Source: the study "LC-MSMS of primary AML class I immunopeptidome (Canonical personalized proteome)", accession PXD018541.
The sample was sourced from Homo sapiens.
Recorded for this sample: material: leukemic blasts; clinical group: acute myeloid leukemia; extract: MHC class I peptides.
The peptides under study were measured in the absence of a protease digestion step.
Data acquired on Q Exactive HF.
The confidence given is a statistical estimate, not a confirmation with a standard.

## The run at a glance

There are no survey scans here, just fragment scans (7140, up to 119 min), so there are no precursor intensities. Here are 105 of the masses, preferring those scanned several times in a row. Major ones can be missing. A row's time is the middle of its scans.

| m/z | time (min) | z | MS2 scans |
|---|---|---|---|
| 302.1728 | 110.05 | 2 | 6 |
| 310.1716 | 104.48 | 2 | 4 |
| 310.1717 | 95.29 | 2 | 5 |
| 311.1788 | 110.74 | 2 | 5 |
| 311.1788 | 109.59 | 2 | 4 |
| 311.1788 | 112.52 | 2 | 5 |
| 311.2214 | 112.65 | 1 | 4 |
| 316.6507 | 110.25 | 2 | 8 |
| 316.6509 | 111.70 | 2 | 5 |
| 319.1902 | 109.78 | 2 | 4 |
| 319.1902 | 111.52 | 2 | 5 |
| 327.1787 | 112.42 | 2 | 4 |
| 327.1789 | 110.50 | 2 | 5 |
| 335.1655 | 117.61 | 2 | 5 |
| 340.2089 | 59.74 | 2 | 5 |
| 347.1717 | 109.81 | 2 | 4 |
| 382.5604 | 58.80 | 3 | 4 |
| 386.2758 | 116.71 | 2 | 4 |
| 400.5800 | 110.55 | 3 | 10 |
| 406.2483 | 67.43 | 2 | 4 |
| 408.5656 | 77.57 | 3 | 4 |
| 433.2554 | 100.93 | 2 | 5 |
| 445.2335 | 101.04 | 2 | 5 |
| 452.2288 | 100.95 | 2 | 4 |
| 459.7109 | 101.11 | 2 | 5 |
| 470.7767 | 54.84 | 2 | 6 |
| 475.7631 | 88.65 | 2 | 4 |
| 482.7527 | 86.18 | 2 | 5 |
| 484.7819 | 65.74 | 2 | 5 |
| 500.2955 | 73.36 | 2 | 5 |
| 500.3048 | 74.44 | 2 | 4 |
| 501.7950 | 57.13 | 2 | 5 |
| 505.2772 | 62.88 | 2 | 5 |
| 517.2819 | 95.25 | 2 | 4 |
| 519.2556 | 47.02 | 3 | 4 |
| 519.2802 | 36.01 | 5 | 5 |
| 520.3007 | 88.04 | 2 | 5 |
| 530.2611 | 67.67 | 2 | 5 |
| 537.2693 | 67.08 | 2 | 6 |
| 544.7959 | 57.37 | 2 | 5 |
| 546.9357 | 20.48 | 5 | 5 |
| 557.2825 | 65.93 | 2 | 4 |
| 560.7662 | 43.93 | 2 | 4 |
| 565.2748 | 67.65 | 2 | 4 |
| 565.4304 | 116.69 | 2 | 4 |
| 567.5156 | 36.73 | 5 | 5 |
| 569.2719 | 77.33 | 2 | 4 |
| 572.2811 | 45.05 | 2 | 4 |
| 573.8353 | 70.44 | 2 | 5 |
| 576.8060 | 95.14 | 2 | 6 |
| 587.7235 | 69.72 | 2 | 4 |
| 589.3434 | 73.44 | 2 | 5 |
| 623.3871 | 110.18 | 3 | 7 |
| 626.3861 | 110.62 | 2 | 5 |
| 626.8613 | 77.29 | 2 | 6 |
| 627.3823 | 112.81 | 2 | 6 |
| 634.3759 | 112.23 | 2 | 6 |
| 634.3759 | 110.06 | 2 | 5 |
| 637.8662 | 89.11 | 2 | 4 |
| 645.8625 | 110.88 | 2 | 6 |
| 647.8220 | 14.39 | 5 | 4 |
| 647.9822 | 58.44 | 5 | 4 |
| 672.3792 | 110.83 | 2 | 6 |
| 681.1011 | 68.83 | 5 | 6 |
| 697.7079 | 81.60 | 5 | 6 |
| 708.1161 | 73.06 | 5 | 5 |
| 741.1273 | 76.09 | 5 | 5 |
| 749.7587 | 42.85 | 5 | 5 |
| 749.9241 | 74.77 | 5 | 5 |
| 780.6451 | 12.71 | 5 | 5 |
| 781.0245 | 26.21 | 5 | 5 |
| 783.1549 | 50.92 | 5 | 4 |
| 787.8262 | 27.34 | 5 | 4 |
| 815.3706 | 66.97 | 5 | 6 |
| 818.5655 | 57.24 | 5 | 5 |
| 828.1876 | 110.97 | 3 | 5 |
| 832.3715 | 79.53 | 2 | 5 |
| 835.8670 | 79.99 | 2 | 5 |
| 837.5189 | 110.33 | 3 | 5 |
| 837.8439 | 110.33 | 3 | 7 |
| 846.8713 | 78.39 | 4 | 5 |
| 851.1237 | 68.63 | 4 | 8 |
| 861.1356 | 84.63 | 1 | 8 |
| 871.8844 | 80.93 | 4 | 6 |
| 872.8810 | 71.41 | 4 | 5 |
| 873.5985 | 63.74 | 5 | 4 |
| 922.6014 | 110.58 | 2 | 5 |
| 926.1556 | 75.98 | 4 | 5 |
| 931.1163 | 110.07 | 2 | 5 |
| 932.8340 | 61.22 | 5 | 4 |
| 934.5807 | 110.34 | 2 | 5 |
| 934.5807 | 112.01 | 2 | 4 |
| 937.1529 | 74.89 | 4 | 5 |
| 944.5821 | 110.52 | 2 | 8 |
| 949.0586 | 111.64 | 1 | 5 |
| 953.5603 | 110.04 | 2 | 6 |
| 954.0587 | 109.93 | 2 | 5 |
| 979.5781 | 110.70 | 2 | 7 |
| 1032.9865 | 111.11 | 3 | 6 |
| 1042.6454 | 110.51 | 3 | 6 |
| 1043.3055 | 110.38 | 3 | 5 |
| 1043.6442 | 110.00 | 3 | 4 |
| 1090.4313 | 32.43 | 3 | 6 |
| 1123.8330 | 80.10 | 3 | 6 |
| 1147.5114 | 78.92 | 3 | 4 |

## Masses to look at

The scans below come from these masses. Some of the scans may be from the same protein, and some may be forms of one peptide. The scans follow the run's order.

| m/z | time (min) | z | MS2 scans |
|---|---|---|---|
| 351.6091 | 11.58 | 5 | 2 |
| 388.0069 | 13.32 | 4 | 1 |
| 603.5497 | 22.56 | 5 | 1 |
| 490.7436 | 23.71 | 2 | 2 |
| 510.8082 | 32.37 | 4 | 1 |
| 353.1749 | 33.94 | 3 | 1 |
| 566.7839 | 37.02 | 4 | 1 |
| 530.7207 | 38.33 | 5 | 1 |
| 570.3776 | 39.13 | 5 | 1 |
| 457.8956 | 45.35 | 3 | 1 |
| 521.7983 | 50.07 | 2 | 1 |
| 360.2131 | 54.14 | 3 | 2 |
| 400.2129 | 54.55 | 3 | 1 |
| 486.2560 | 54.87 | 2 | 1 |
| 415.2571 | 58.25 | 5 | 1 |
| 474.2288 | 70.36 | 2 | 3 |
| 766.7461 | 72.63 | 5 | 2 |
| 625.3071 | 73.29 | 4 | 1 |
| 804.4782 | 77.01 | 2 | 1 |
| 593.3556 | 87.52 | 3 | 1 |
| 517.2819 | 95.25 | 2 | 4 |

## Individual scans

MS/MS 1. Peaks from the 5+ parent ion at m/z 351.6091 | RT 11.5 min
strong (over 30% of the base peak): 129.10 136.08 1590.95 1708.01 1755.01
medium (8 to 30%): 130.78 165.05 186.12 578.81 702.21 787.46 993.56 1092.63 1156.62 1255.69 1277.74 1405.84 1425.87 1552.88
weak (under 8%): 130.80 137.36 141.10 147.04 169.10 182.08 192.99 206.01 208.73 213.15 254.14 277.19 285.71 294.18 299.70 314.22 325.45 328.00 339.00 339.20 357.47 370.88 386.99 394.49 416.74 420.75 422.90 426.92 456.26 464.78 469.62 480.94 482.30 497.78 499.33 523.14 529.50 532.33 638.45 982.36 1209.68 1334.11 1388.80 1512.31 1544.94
Top hit: GKKGKVGKSRRDKFY
Confidence: strong
Protein: pre-rRNA 2'-O-ribose RNA methyltransferase FTSJ3 (FTSJ3, Q8IY81)
Peak labels: 136.08: imm Y, 169.10: b2-NH3, 182.08: y1, 186.12: b2, 299.70: b6 2+, 314.22: b3, 480.94: y12 3+, 482.30: b5-NH3, 499.33: b5, 578.81: y9 2+, 1156.62: y9, 1255.69: y10, 1425.87: b13

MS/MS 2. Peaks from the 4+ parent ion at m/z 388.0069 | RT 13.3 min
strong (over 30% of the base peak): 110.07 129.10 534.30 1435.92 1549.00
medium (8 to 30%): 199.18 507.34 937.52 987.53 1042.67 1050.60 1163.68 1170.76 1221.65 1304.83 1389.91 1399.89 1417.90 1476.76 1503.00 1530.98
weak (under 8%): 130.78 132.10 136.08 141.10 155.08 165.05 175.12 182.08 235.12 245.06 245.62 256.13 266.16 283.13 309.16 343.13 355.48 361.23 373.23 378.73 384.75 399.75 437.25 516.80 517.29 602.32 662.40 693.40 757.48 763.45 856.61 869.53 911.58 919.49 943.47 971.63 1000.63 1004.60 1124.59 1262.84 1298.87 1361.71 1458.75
Top hit: HKLKADKARKKLL
Confidence: very strong
Protein: Large ribosomal subunit protein eL19 (RPL19, P84098)
Peak labels: 110.07: imm H, 132.10: y1, 266.16: b2, 361.23: b3-H2O, 507.34: b4, 693.40: b6, 856.61: y7, 971.63: y8, 1042.67: y9, 1170.76: y10, 1304.83: b11, 1389.91: a12, 1399.89: b12-H2O, 1417.90: b12, 1549.00: precursor

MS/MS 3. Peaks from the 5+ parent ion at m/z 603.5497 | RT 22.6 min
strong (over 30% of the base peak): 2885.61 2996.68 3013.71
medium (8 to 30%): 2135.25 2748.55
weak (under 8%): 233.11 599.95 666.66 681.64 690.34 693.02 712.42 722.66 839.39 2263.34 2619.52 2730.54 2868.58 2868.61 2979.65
Top hit: KHEENLKTKKQQRKERLYPLRKY
Confidence: weak
Protein: Large ribosomal subunit protein uL29 (RPL35, P42766), if the peptide is right
Peak labels: 599.95: precursor-H2O 5+, 712.42: y16 3+, 2135.25: y16, 2263.34: y17, 2619.52: y20, 2730.54: y21-H2O, 2748.55: y21, 2868.58: y22-NH3, 2885.61: y22, 3013.71: precursor

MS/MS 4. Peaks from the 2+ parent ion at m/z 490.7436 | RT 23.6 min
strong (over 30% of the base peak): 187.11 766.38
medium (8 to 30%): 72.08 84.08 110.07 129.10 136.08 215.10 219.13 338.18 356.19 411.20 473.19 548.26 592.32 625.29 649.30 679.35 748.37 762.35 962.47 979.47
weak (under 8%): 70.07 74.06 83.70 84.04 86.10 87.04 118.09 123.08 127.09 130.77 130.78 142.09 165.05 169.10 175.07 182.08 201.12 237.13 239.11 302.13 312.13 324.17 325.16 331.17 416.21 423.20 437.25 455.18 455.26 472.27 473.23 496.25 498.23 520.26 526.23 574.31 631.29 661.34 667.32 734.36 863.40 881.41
Top hit: VDVSHHSTV
Confidence: moderate
Close rivals: VDVSHSHTV - very weak
The order of two neighbouring residues is in doubt.
Protein: LysM and putative peptidoglycan-binding domain-containing protein 3 (LYSMD3, Q7Z3D4), if the peptide is right
Peak labels, assuming the first: 72.08: imm V, 74.06: imm T, 110.07: imm H, 118.09: y1, 187.11: a2, 201.12: y2-H2O, 215.10: b2, 219.13: y2, 302.13: DVS internal, 324.17: VSH internal, 325.16: y6-H2O 2+, 423.20: b8-H2O 2+, 649.30: y6-H2O, 667.32: y6, 734.36: a7, 748.37: y7-H2O, 762.35: b7, 766.38: y7, 863.40: b8, 881.41: y8

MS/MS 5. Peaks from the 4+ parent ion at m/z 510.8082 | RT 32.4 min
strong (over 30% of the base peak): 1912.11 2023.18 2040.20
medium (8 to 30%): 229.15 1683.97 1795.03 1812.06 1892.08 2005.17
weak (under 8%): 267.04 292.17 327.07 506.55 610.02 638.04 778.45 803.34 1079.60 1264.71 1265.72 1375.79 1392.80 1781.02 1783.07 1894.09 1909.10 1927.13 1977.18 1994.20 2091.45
Top hit: KENLRKFYKGKKYKPL
Confidence: very strong
Protein: Large ribosomal subunit protein uL29 (RPL35, P42766)
Peak labels: 229.15: y2, 292.17: YK internal, 506.55: precursor-NH3 4+, 638.04: y15 3+, 1079.60: b8, 1264.71: b10, 1265.72: b10 13C, 1375.79: b11-NH3, 1392.80: b11, 1683.97: b13, 1783.07: y14, 1795.03: b14-NH3, 1812.06: b14, 1892.08: b15-NH3, 1894.09: y15-H2O, 1909.10: b15, 1912.11: y15, 2040.20: precursor

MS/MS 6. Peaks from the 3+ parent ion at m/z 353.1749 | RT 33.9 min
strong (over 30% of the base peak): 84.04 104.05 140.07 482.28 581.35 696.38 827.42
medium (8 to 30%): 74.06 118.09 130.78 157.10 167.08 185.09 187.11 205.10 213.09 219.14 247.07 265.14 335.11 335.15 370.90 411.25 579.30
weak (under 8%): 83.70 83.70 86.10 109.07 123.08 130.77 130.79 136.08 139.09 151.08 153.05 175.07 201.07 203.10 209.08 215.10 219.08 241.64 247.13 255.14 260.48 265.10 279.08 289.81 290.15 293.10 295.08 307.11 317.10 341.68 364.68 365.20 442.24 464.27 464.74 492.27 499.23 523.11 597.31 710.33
Top hit: ETMDVARHV
Confidence: very strong
Protein: Signal transducer and activator of transcription 5A (STAT5A, P42229)
Peak labels: 74.06: imm T, 84.04: imm E-H2O, 104.05: imm M, 118.09: y1, 187.11: DV-CO internal, 203.10: a2, 213.09: b2-H2O, 215.10: DV internal, 219.08: MD-CO internal, 241.64: y4 2+, 247.07: MD internal, 255.14: y2, 365.20: ARH internal, 411.25: y3, 442.24: DVAR internal, 464.27: y4-H2O, 464.74: y8 2+, 482.28: y4, 581.35: y5, 696.38: y6, 827.42: y7

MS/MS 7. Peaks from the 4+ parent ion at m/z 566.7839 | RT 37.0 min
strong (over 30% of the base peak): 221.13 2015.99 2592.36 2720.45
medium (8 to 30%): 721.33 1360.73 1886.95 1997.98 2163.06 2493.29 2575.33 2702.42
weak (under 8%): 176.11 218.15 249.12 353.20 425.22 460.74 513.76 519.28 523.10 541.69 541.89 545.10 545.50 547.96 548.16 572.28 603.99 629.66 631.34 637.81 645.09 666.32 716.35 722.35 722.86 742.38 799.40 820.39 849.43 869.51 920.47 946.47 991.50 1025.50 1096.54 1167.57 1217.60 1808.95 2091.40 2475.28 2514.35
Top hit: TFESRAQLGGPEAAKSDETAAK
Confidence: very strong
Protein: Heat shock protein beta-1 (HSPB1, P04792)
Peak labels: 218.15: y2, 221.13: a2, 249.12: b2, 425.22: y8 2+, 460.74: y9 2+, 519.28: y5, 629.66: y19 3+, 637.81: y13 2+, 666.32: y14 2+, 721.33: y7, 722.86: y15 2+, 820.39: b7, 849.43: y8, 920.47: y9, 991.50: y10, 1217.60: y12, 1886.95: y19, 1997.98: y20-H2O, 2015.99: y20, 2163.06: y21

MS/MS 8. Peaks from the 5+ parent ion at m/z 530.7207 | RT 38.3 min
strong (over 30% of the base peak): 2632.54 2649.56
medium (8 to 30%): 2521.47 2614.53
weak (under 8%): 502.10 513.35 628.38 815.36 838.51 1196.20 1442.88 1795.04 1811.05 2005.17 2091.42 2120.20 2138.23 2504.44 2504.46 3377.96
Top hit: KENLRKFYKGKKYKPLDLRPK
Confidence: strong
Protein: Large ribosomal subunit protein uL29 (RPL35, P42766)
Peak labels: 513.35: y4, 628.38: y5, 838.51: y7, 1442.88: y12, 1795.04: b14-NH3, 2005.17: b16-NH3, 2120.20: b17-NH3, 2504.46: y20-NH3, 2521.47: y20, 2649.56: precursor

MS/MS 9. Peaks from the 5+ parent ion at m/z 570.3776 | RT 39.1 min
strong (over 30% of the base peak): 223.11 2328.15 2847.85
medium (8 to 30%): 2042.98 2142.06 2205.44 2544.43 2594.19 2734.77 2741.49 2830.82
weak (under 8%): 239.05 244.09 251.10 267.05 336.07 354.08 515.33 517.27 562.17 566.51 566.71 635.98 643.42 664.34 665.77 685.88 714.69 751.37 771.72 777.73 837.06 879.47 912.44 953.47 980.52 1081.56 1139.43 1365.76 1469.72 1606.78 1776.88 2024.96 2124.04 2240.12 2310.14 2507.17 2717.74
Top hit: LRAPRKKIHRRVLKKNPLKNLRI
Confidence: weak
Protein: Large ribosomal subunit protein uL4 (RPL4, P36578), if the peptide is right
Peak labels: 515.33: y4, 643.42: y5, 665.77: b16 3+, 2205.44: b18, 2717.74: y22-NH3, 2734.77: y22, 2847.85: precursor

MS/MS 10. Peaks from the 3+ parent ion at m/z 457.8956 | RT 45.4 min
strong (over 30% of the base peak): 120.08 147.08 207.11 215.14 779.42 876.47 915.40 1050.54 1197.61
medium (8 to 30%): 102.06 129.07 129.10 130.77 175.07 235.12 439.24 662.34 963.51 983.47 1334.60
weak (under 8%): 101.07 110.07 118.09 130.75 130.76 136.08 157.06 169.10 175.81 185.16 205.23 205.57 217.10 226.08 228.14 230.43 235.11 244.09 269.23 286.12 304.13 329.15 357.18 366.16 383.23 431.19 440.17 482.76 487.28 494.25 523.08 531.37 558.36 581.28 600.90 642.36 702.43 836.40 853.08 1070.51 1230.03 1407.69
Top hit: SSFSSPHMKPAPV
Confidence: very strong
Protein: DBIRD complex subunit ZNF326 (ZNF326, Q5BKZ1)
Peak labels: 110.07: imm H, 118.09: y1, 120.08: imm F, 147.08: a2, 157.06: b2-H2O, 169.10: PA internal, 175.07: b2, 207.11: SF-CO internal, 215.14: y2, 217.10: SF-H2O internal, 235.11: SF internal, 235.12: PH internal, 304.13: b3-H2O, 366.16: PHM internal, 383.23: y4, 494.25: PHMK internal, 642.36: y6, 662.34: PHMKPA internal, 779.42: y7, 876.47: y8, 963.51: y9, 1050.54: y10, 1197.61: y11

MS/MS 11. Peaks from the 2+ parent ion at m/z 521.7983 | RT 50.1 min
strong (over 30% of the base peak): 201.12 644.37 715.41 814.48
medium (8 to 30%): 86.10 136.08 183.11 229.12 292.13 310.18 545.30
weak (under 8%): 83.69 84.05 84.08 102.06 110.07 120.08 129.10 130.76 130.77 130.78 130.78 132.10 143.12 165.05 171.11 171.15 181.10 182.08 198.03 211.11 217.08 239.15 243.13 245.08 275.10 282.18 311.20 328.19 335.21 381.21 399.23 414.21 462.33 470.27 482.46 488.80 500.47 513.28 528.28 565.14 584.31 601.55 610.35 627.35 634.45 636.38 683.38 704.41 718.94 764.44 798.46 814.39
Top hit: EVVAVRQEL
Confidence: strong
Protein: D site-binding protein (DBP, Q10586)
Peak labels: 84.05: imm E-H2O, 86.10: imm L/I, 102.06: a1, 132.10: y1, 143.12: VA-CO internal, 171.11: VA internal, 201.12: a2, 211.11: b2-H2O, 229.12: b2, 243.13: y2-H2O, 310.18: b3-H2O, 328.19: b3, 381.21: b4-H2O, 399.23: b4, 414.21: RQE internal, 513.28: VRQE internal, 528.28: y4-NH3, 545.30: y4, 627.35: y5-NH3, 636.38: b6-H2O, 644.37: y5, 715.41: y6, 764.44: b7-H2O, 814.48: y7

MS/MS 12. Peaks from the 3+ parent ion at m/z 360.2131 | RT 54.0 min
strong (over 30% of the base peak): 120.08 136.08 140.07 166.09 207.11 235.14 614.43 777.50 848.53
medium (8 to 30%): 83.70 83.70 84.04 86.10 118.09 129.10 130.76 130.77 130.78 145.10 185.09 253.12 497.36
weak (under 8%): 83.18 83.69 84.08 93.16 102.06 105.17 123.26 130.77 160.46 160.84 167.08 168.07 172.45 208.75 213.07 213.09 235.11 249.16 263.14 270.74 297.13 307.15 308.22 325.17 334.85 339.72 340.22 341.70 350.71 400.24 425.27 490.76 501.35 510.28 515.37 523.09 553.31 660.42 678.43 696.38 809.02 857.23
Top hit: ETAYIRVKV
Confidence: very strong
Protein: Serine/arginine-rich splicing factor 1 (SRSF1, Q07955)
Peak labels: 84.04: imm E-H2O, 84.08: imm K-NH3, 86.10: imm L/I, 102.06: a1, 118.09: y1, 136.08: imm Y, 213.09: b2-H2O, 497.36: IRVK internal, 501.35: y4, 614.43: y5, 777.50: y6, 848.53: y7

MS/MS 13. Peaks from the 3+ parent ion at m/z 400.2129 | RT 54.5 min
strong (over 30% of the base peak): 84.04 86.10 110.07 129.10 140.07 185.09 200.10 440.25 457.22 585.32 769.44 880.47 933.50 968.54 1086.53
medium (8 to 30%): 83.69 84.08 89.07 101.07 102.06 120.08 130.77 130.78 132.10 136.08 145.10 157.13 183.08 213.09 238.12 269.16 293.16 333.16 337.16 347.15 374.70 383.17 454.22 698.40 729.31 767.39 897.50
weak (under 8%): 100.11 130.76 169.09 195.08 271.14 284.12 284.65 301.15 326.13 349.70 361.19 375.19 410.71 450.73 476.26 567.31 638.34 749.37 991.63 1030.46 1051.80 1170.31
Top hit: ETAQAIKGMHI
Confidence: very strong
Protein: Large ribosomal subunit protein uL22 (RPL17, P18621)
Peak labels: 84.04: imm E-H2O, 84.08: imm K-NH3, 86.10: imm L/I, 101.07: imm Q, 102.06: a1, 110.07: imm H, 132.10: y1, 200.10: AQ internal, 213.09: b2-H2O, 269.16: y2, 271.14: AQA internal, 284.12: b3-H2O, 284.65: y5-NH3 2+, 293.16: y5 2+, 301.15: TAQ internal, 326.13: GMH internal, 349.70: y6 2+, 454.22: KGMH internal, 457.22: y4, 476.26: y9-NH3 2+, 585.32: y5, 698.40: y6, 769.44: y7, 880.47: y8-NH3, 897.50: y8, 968.54: y9

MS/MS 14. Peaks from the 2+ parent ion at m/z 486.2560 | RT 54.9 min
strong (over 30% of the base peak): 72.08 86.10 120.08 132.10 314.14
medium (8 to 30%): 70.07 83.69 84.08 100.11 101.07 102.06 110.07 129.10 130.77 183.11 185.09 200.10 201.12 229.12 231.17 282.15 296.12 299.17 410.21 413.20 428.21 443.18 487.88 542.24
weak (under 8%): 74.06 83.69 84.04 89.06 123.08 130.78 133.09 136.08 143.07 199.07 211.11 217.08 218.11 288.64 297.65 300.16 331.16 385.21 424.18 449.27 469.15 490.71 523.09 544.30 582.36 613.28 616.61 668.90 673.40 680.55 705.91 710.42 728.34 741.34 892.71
Top hit: EVAQPSEVL
Confidence: very strong
Protein: ETS-related transcription factor Elf-1 (ELF1, P32519)
Peak labels: 70.07: imm P, 72.08: imm V, 84.04: imm E-H2O, 86.10: imm L/I, 101.07: imm Q, 102.06: a1, 132.10: y1, 185.09: PS internal, 199.07: SE-H2O internal, 200.10: AQ internal, 201.12: a2, 211.11: b2-H2O, 217.08: SE internal, 229.12: b2, 231.17: y2, 282.15: b3-H2O, 296.12: PSE-H2O internal, 299.17: VAQ internal, 300.16: b3, 314.14: PSE internal, 410.21: b4-H2O, 413.20: PSEV internal, 428.21: b4, 544.30: y5, 741.34: b7

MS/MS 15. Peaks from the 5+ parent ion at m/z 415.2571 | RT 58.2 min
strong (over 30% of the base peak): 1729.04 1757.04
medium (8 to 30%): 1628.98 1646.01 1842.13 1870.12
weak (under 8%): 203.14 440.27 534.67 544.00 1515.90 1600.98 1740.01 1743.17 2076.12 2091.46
Top hit: RDNKKTRIIPRHLQLAI
Confidence: strong
Protein: Histone H2A type 1-D (H2AC7, P20671) (or a close relative)
Peak labels: 203.14: y2, 1515.90: b12, 1600.98: a13, 1628.98: b13, 1729.04: a14, 1740.01: b14-NH3, 1757.04: b14, 1842.13: a15, 1870.12: b15

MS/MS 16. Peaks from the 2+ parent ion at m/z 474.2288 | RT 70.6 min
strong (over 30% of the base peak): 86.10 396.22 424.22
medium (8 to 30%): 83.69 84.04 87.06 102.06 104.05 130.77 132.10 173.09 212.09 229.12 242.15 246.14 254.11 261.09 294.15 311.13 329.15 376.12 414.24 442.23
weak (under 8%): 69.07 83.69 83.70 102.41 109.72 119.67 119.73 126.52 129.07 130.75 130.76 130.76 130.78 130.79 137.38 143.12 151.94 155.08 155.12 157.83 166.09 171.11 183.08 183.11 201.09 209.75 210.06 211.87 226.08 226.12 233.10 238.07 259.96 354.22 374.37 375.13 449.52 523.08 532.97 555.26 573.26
Top hit: EAAGIMENI
Confidence: very strong
Protein: Lysine-specific histone demethylase 1A (KDM1A, O60341)
Peak labels: 84.04: imm E-H2O, 86.10: imm L/I, 87.06: imm N, 102.06: a1, 104.05: imm M, 129.07: AG internal, 132.10: y1, 143.12: GI-CO internal, 171.11: GI internal, 173.09: a2, 183.08: b2-H2O, 201.09: b2, 229.12: y2-NH3, 233.10: ME-CO internal, 242.15: AGI internal, 246.14: y2, 254.11: b3-H2O, 261.09: ME internal, 311.13: b4-H2O, 329.15: b4, 375.13: MEN internal, 414.24: a5, 424.22: b5-H2O, 442.23: b5, 555.26: b6-H2O, 573.26: b6

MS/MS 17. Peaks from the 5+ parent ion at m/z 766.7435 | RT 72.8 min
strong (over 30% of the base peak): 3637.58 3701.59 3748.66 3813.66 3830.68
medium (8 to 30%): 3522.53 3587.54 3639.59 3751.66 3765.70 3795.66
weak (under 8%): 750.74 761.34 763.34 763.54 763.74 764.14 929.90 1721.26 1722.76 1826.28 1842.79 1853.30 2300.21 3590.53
Top hit: unidentified

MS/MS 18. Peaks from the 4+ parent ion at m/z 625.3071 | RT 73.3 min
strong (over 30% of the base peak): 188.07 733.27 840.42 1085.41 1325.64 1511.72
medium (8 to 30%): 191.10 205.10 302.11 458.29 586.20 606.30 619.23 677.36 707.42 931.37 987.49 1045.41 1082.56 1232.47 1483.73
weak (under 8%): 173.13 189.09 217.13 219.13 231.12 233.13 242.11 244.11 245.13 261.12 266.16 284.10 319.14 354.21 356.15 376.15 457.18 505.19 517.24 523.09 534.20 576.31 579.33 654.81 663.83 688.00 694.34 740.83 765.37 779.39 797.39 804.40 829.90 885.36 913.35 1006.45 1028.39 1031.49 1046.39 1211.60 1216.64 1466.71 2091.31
Top hit: KHKELAPYDENWFYTRAASTA
Confidence: very strong
Protein: Small ribosomal subunit protein eS19 (RPS19, P39019)
Peak labels: 189.09: ST internal, 191.10: y2, 233.13: PY-CO internal, 261.12: PY internal, 266.16: b2, 354.21: b6 2+, 376.15: PYD internal, 505.19: PYDE internal, 576.31: y6, 606.30: b10 2+, 619.23: PYDEN internal, 654.81: b11-NH3 2+, 677.36: y7, 707.42: b6, 829.90: b13 2+, 840.42: y8, 987.49: y9, 1031.49: b16-NH3 2+, 1082.56: b9, 1211.60: b10, 1325.64: b11, 1483.73: a12, 1511.72: b12

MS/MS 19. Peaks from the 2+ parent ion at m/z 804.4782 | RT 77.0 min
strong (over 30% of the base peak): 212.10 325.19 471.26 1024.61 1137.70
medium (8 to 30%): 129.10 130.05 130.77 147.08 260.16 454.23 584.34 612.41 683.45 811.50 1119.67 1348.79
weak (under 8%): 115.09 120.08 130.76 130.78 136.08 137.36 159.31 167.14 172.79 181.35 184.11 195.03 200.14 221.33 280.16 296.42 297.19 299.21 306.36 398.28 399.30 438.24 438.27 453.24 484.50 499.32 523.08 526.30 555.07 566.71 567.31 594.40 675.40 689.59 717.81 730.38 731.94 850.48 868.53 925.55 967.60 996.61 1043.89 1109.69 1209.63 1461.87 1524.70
Top hit: LGKVTIAQGGVLPNIQ
Confidence: very strong
Protein: Histone H2A type 1-D (H2AC7, P20671) (or a close relative)
Peak labels: 130.05: y1-NH3, 147.08: y1, 184.11: PN-CO internal, 212.10: PN internal, 260.16: y2, 299.21: b3, 325.19: LPN internal, 398.28: b4, 438.27: LPNI internal, 453.24: y4-H2O, 454.23: y4-NH3, 471.26: y4, 499.32: b5, 567.31: y5-NH3, 584.34: y5, 594.40: b6-H2O, 612.41: b6, 683.45: b7, 811.50: b8, 868.53: b9, 925.55: b10, 996.61: a11, 1024.61: b11, 1119.67: b12-H2O, 1137.70: b12, 1348.79: b14, 1461.87: b15

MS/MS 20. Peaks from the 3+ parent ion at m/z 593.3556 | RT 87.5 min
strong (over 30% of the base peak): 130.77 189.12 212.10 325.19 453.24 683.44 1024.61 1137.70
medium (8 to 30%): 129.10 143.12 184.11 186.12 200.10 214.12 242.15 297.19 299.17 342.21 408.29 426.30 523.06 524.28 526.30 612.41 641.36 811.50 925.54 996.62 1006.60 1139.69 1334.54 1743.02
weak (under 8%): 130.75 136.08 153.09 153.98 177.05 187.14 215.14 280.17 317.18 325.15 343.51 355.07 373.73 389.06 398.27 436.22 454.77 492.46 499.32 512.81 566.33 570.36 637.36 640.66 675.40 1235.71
Compared with scan 19, this peptide measures about 170.10 Da heavier. Shared peaks include scan 19's b4, b5, b6, b7, b8, b10, b11 and b12. Moved by the same mass: scan 19's y1 to 317.18 (y3 here), y4 to 641.36 (y6 here).
Top hit: LGKVTIAQGGVLPNIQAV
Confidence: very strong
Protein: Histone H2A type 1-D (H2AC7, P20671) (or a close relative)
Peak labels: 143.12: a2, 189.12: y2, 214.12: GGV internal, 299.17: y3-H2O, 317.18: y3, 325.19: LPN internal, 398.27: b4, 453.24: PNIQ internal, 454.77: b10-NH3 2+, 499.32: b5, 512.81: b11 2+, 524.28: PNIQA internal, 612.41: b6, 641.36: y6, 683.44: b7, 811.50: b8, 925.54: b10, 996.62: a11, 1006.60: b11-H2O, 1024.61: b11, 1137.70: b12

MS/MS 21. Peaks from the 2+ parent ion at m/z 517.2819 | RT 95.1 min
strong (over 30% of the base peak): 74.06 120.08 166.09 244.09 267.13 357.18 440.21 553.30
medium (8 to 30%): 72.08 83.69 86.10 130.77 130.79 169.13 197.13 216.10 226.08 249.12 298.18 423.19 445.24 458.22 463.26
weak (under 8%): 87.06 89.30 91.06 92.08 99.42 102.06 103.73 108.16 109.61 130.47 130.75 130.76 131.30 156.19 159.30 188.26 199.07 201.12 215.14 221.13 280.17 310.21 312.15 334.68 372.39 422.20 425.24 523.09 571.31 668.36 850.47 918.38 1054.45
Top hit: NEITIPVTF
Confidence: very strong
Protein: Heat shock protein beta-1 (HSPB1, P04792)
Peak labels: 72.08: imm V, 74.06: imm T, 86.10: imm L/I, 87.06: a1, 102.06: imm E, 120.08: imm F, 166.09: y1, 169.13: PV-CO internal, 197.13: PV internal, 201.12: VT internal, 215.14: IT internal, 216.10: a2, 226.08: b2-H2O, 244.09: b2, 249.12: y2-H2O, 267.13: y2, 280.17: PVT-H2O internal, 298.18: PVT internal, 310.21: IPV internal, 357.18: b3, 440.21: b4-H2O, 445.24: y4-H2O, 458.22: b4, 463.26: y4, 553.30: b5-H2O, 571.31: b5, 668.36: b6, 850.47: b8-H2O

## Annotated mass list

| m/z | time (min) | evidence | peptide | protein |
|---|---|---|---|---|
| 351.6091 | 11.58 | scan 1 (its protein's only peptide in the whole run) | GKKGKVGKSRRDKFY | FTSJ3 (rests on one peptide) |
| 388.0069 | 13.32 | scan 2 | HKLKADKARKKLL | RPL19 |
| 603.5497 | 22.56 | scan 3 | KHEENLKTKKQQRKERLYPLRKY (uncertain) | RPL35, if the peptide is right |
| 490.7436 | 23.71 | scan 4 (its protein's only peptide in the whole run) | VDVSHHSTV (uncertain) | LYSMD3, if the peptide is right (rests on one peptide) |
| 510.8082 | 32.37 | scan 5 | KENLRKFYKGKKYKPL | RPL35 |
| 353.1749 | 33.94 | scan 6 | ETMDVARHV | STAT5A |
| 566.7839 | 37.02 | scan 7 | TFESRAQLGGPEAAKSDETAAK | HSPB1 |
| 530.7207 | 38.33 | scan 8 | KENLRKFYKGKKYKPLDLRPK | RPL35 |
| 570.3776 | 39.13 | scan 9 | LRAPRKKIHRRVLKKNPLKNLRI (uncertain) | RPL4, if the peptide is right |
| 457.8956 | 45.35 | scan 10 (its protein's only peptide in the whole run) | SSFSSPHMKPAPV | ZNF326 (rests on one peptide) |
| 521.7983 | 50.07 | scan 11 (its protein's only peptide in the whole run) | EVVAVRQEL | DBP (rests on one peptide) |
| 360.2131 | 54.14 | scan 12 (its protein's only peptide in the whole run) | ETAYIRVKV | SRSF1 (rests on one peptide) |
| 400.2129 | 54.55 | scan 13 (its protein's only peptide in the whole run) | ETAQAIKGMHI | RPL17 (rests on one peptide) |
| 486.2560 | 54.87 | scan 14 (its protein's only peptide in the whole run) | EVAQPSEVL | ELF1 (rests on one peptide) |
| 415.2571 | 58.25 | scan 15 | RDNKKTRIIPRHLQLAI | H2AC7 (or a close relative) |
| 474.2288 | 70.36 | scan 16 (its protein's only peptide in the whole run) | EAAGIMENI | KDM1A (rests on one peptide) |
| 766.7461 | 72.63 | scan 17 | no label | - |
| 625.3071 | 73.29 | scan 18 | KHKELAPYDENWFYTRAASTA | RPS19 |
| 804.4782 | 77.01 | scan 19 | LGKVTIAQGGVLPNIQ | H2AC7 (or a close relative) |
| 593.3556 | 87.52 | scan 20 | LGKVTIAQGGVLPNIQAV | H2AC7 (or a close relative) |
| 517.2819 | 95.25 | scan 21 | NEITIPVTF | HSPB1 |

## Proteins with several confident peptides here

- Scans 5 and 8: 2 peptides of Large ribosomal subunit protein uL29 (RPL35, P42766). These scans cover residues 66-86 of its 123 residues. Scan 3 may belong here too.
- Scans 7 and 21: 2 peptides of Heat shock protein beta-1 (HSPB1, P04792). These scans cover residues 177-205 of its 205 residues.
- Scans 15, 19 and 20: 3 peptides of Histone H2A type 1-D (H2AC7, P20671). These scans cover residues 72-88 and 98-115 of its 130 residues. Each could also come from a close relative.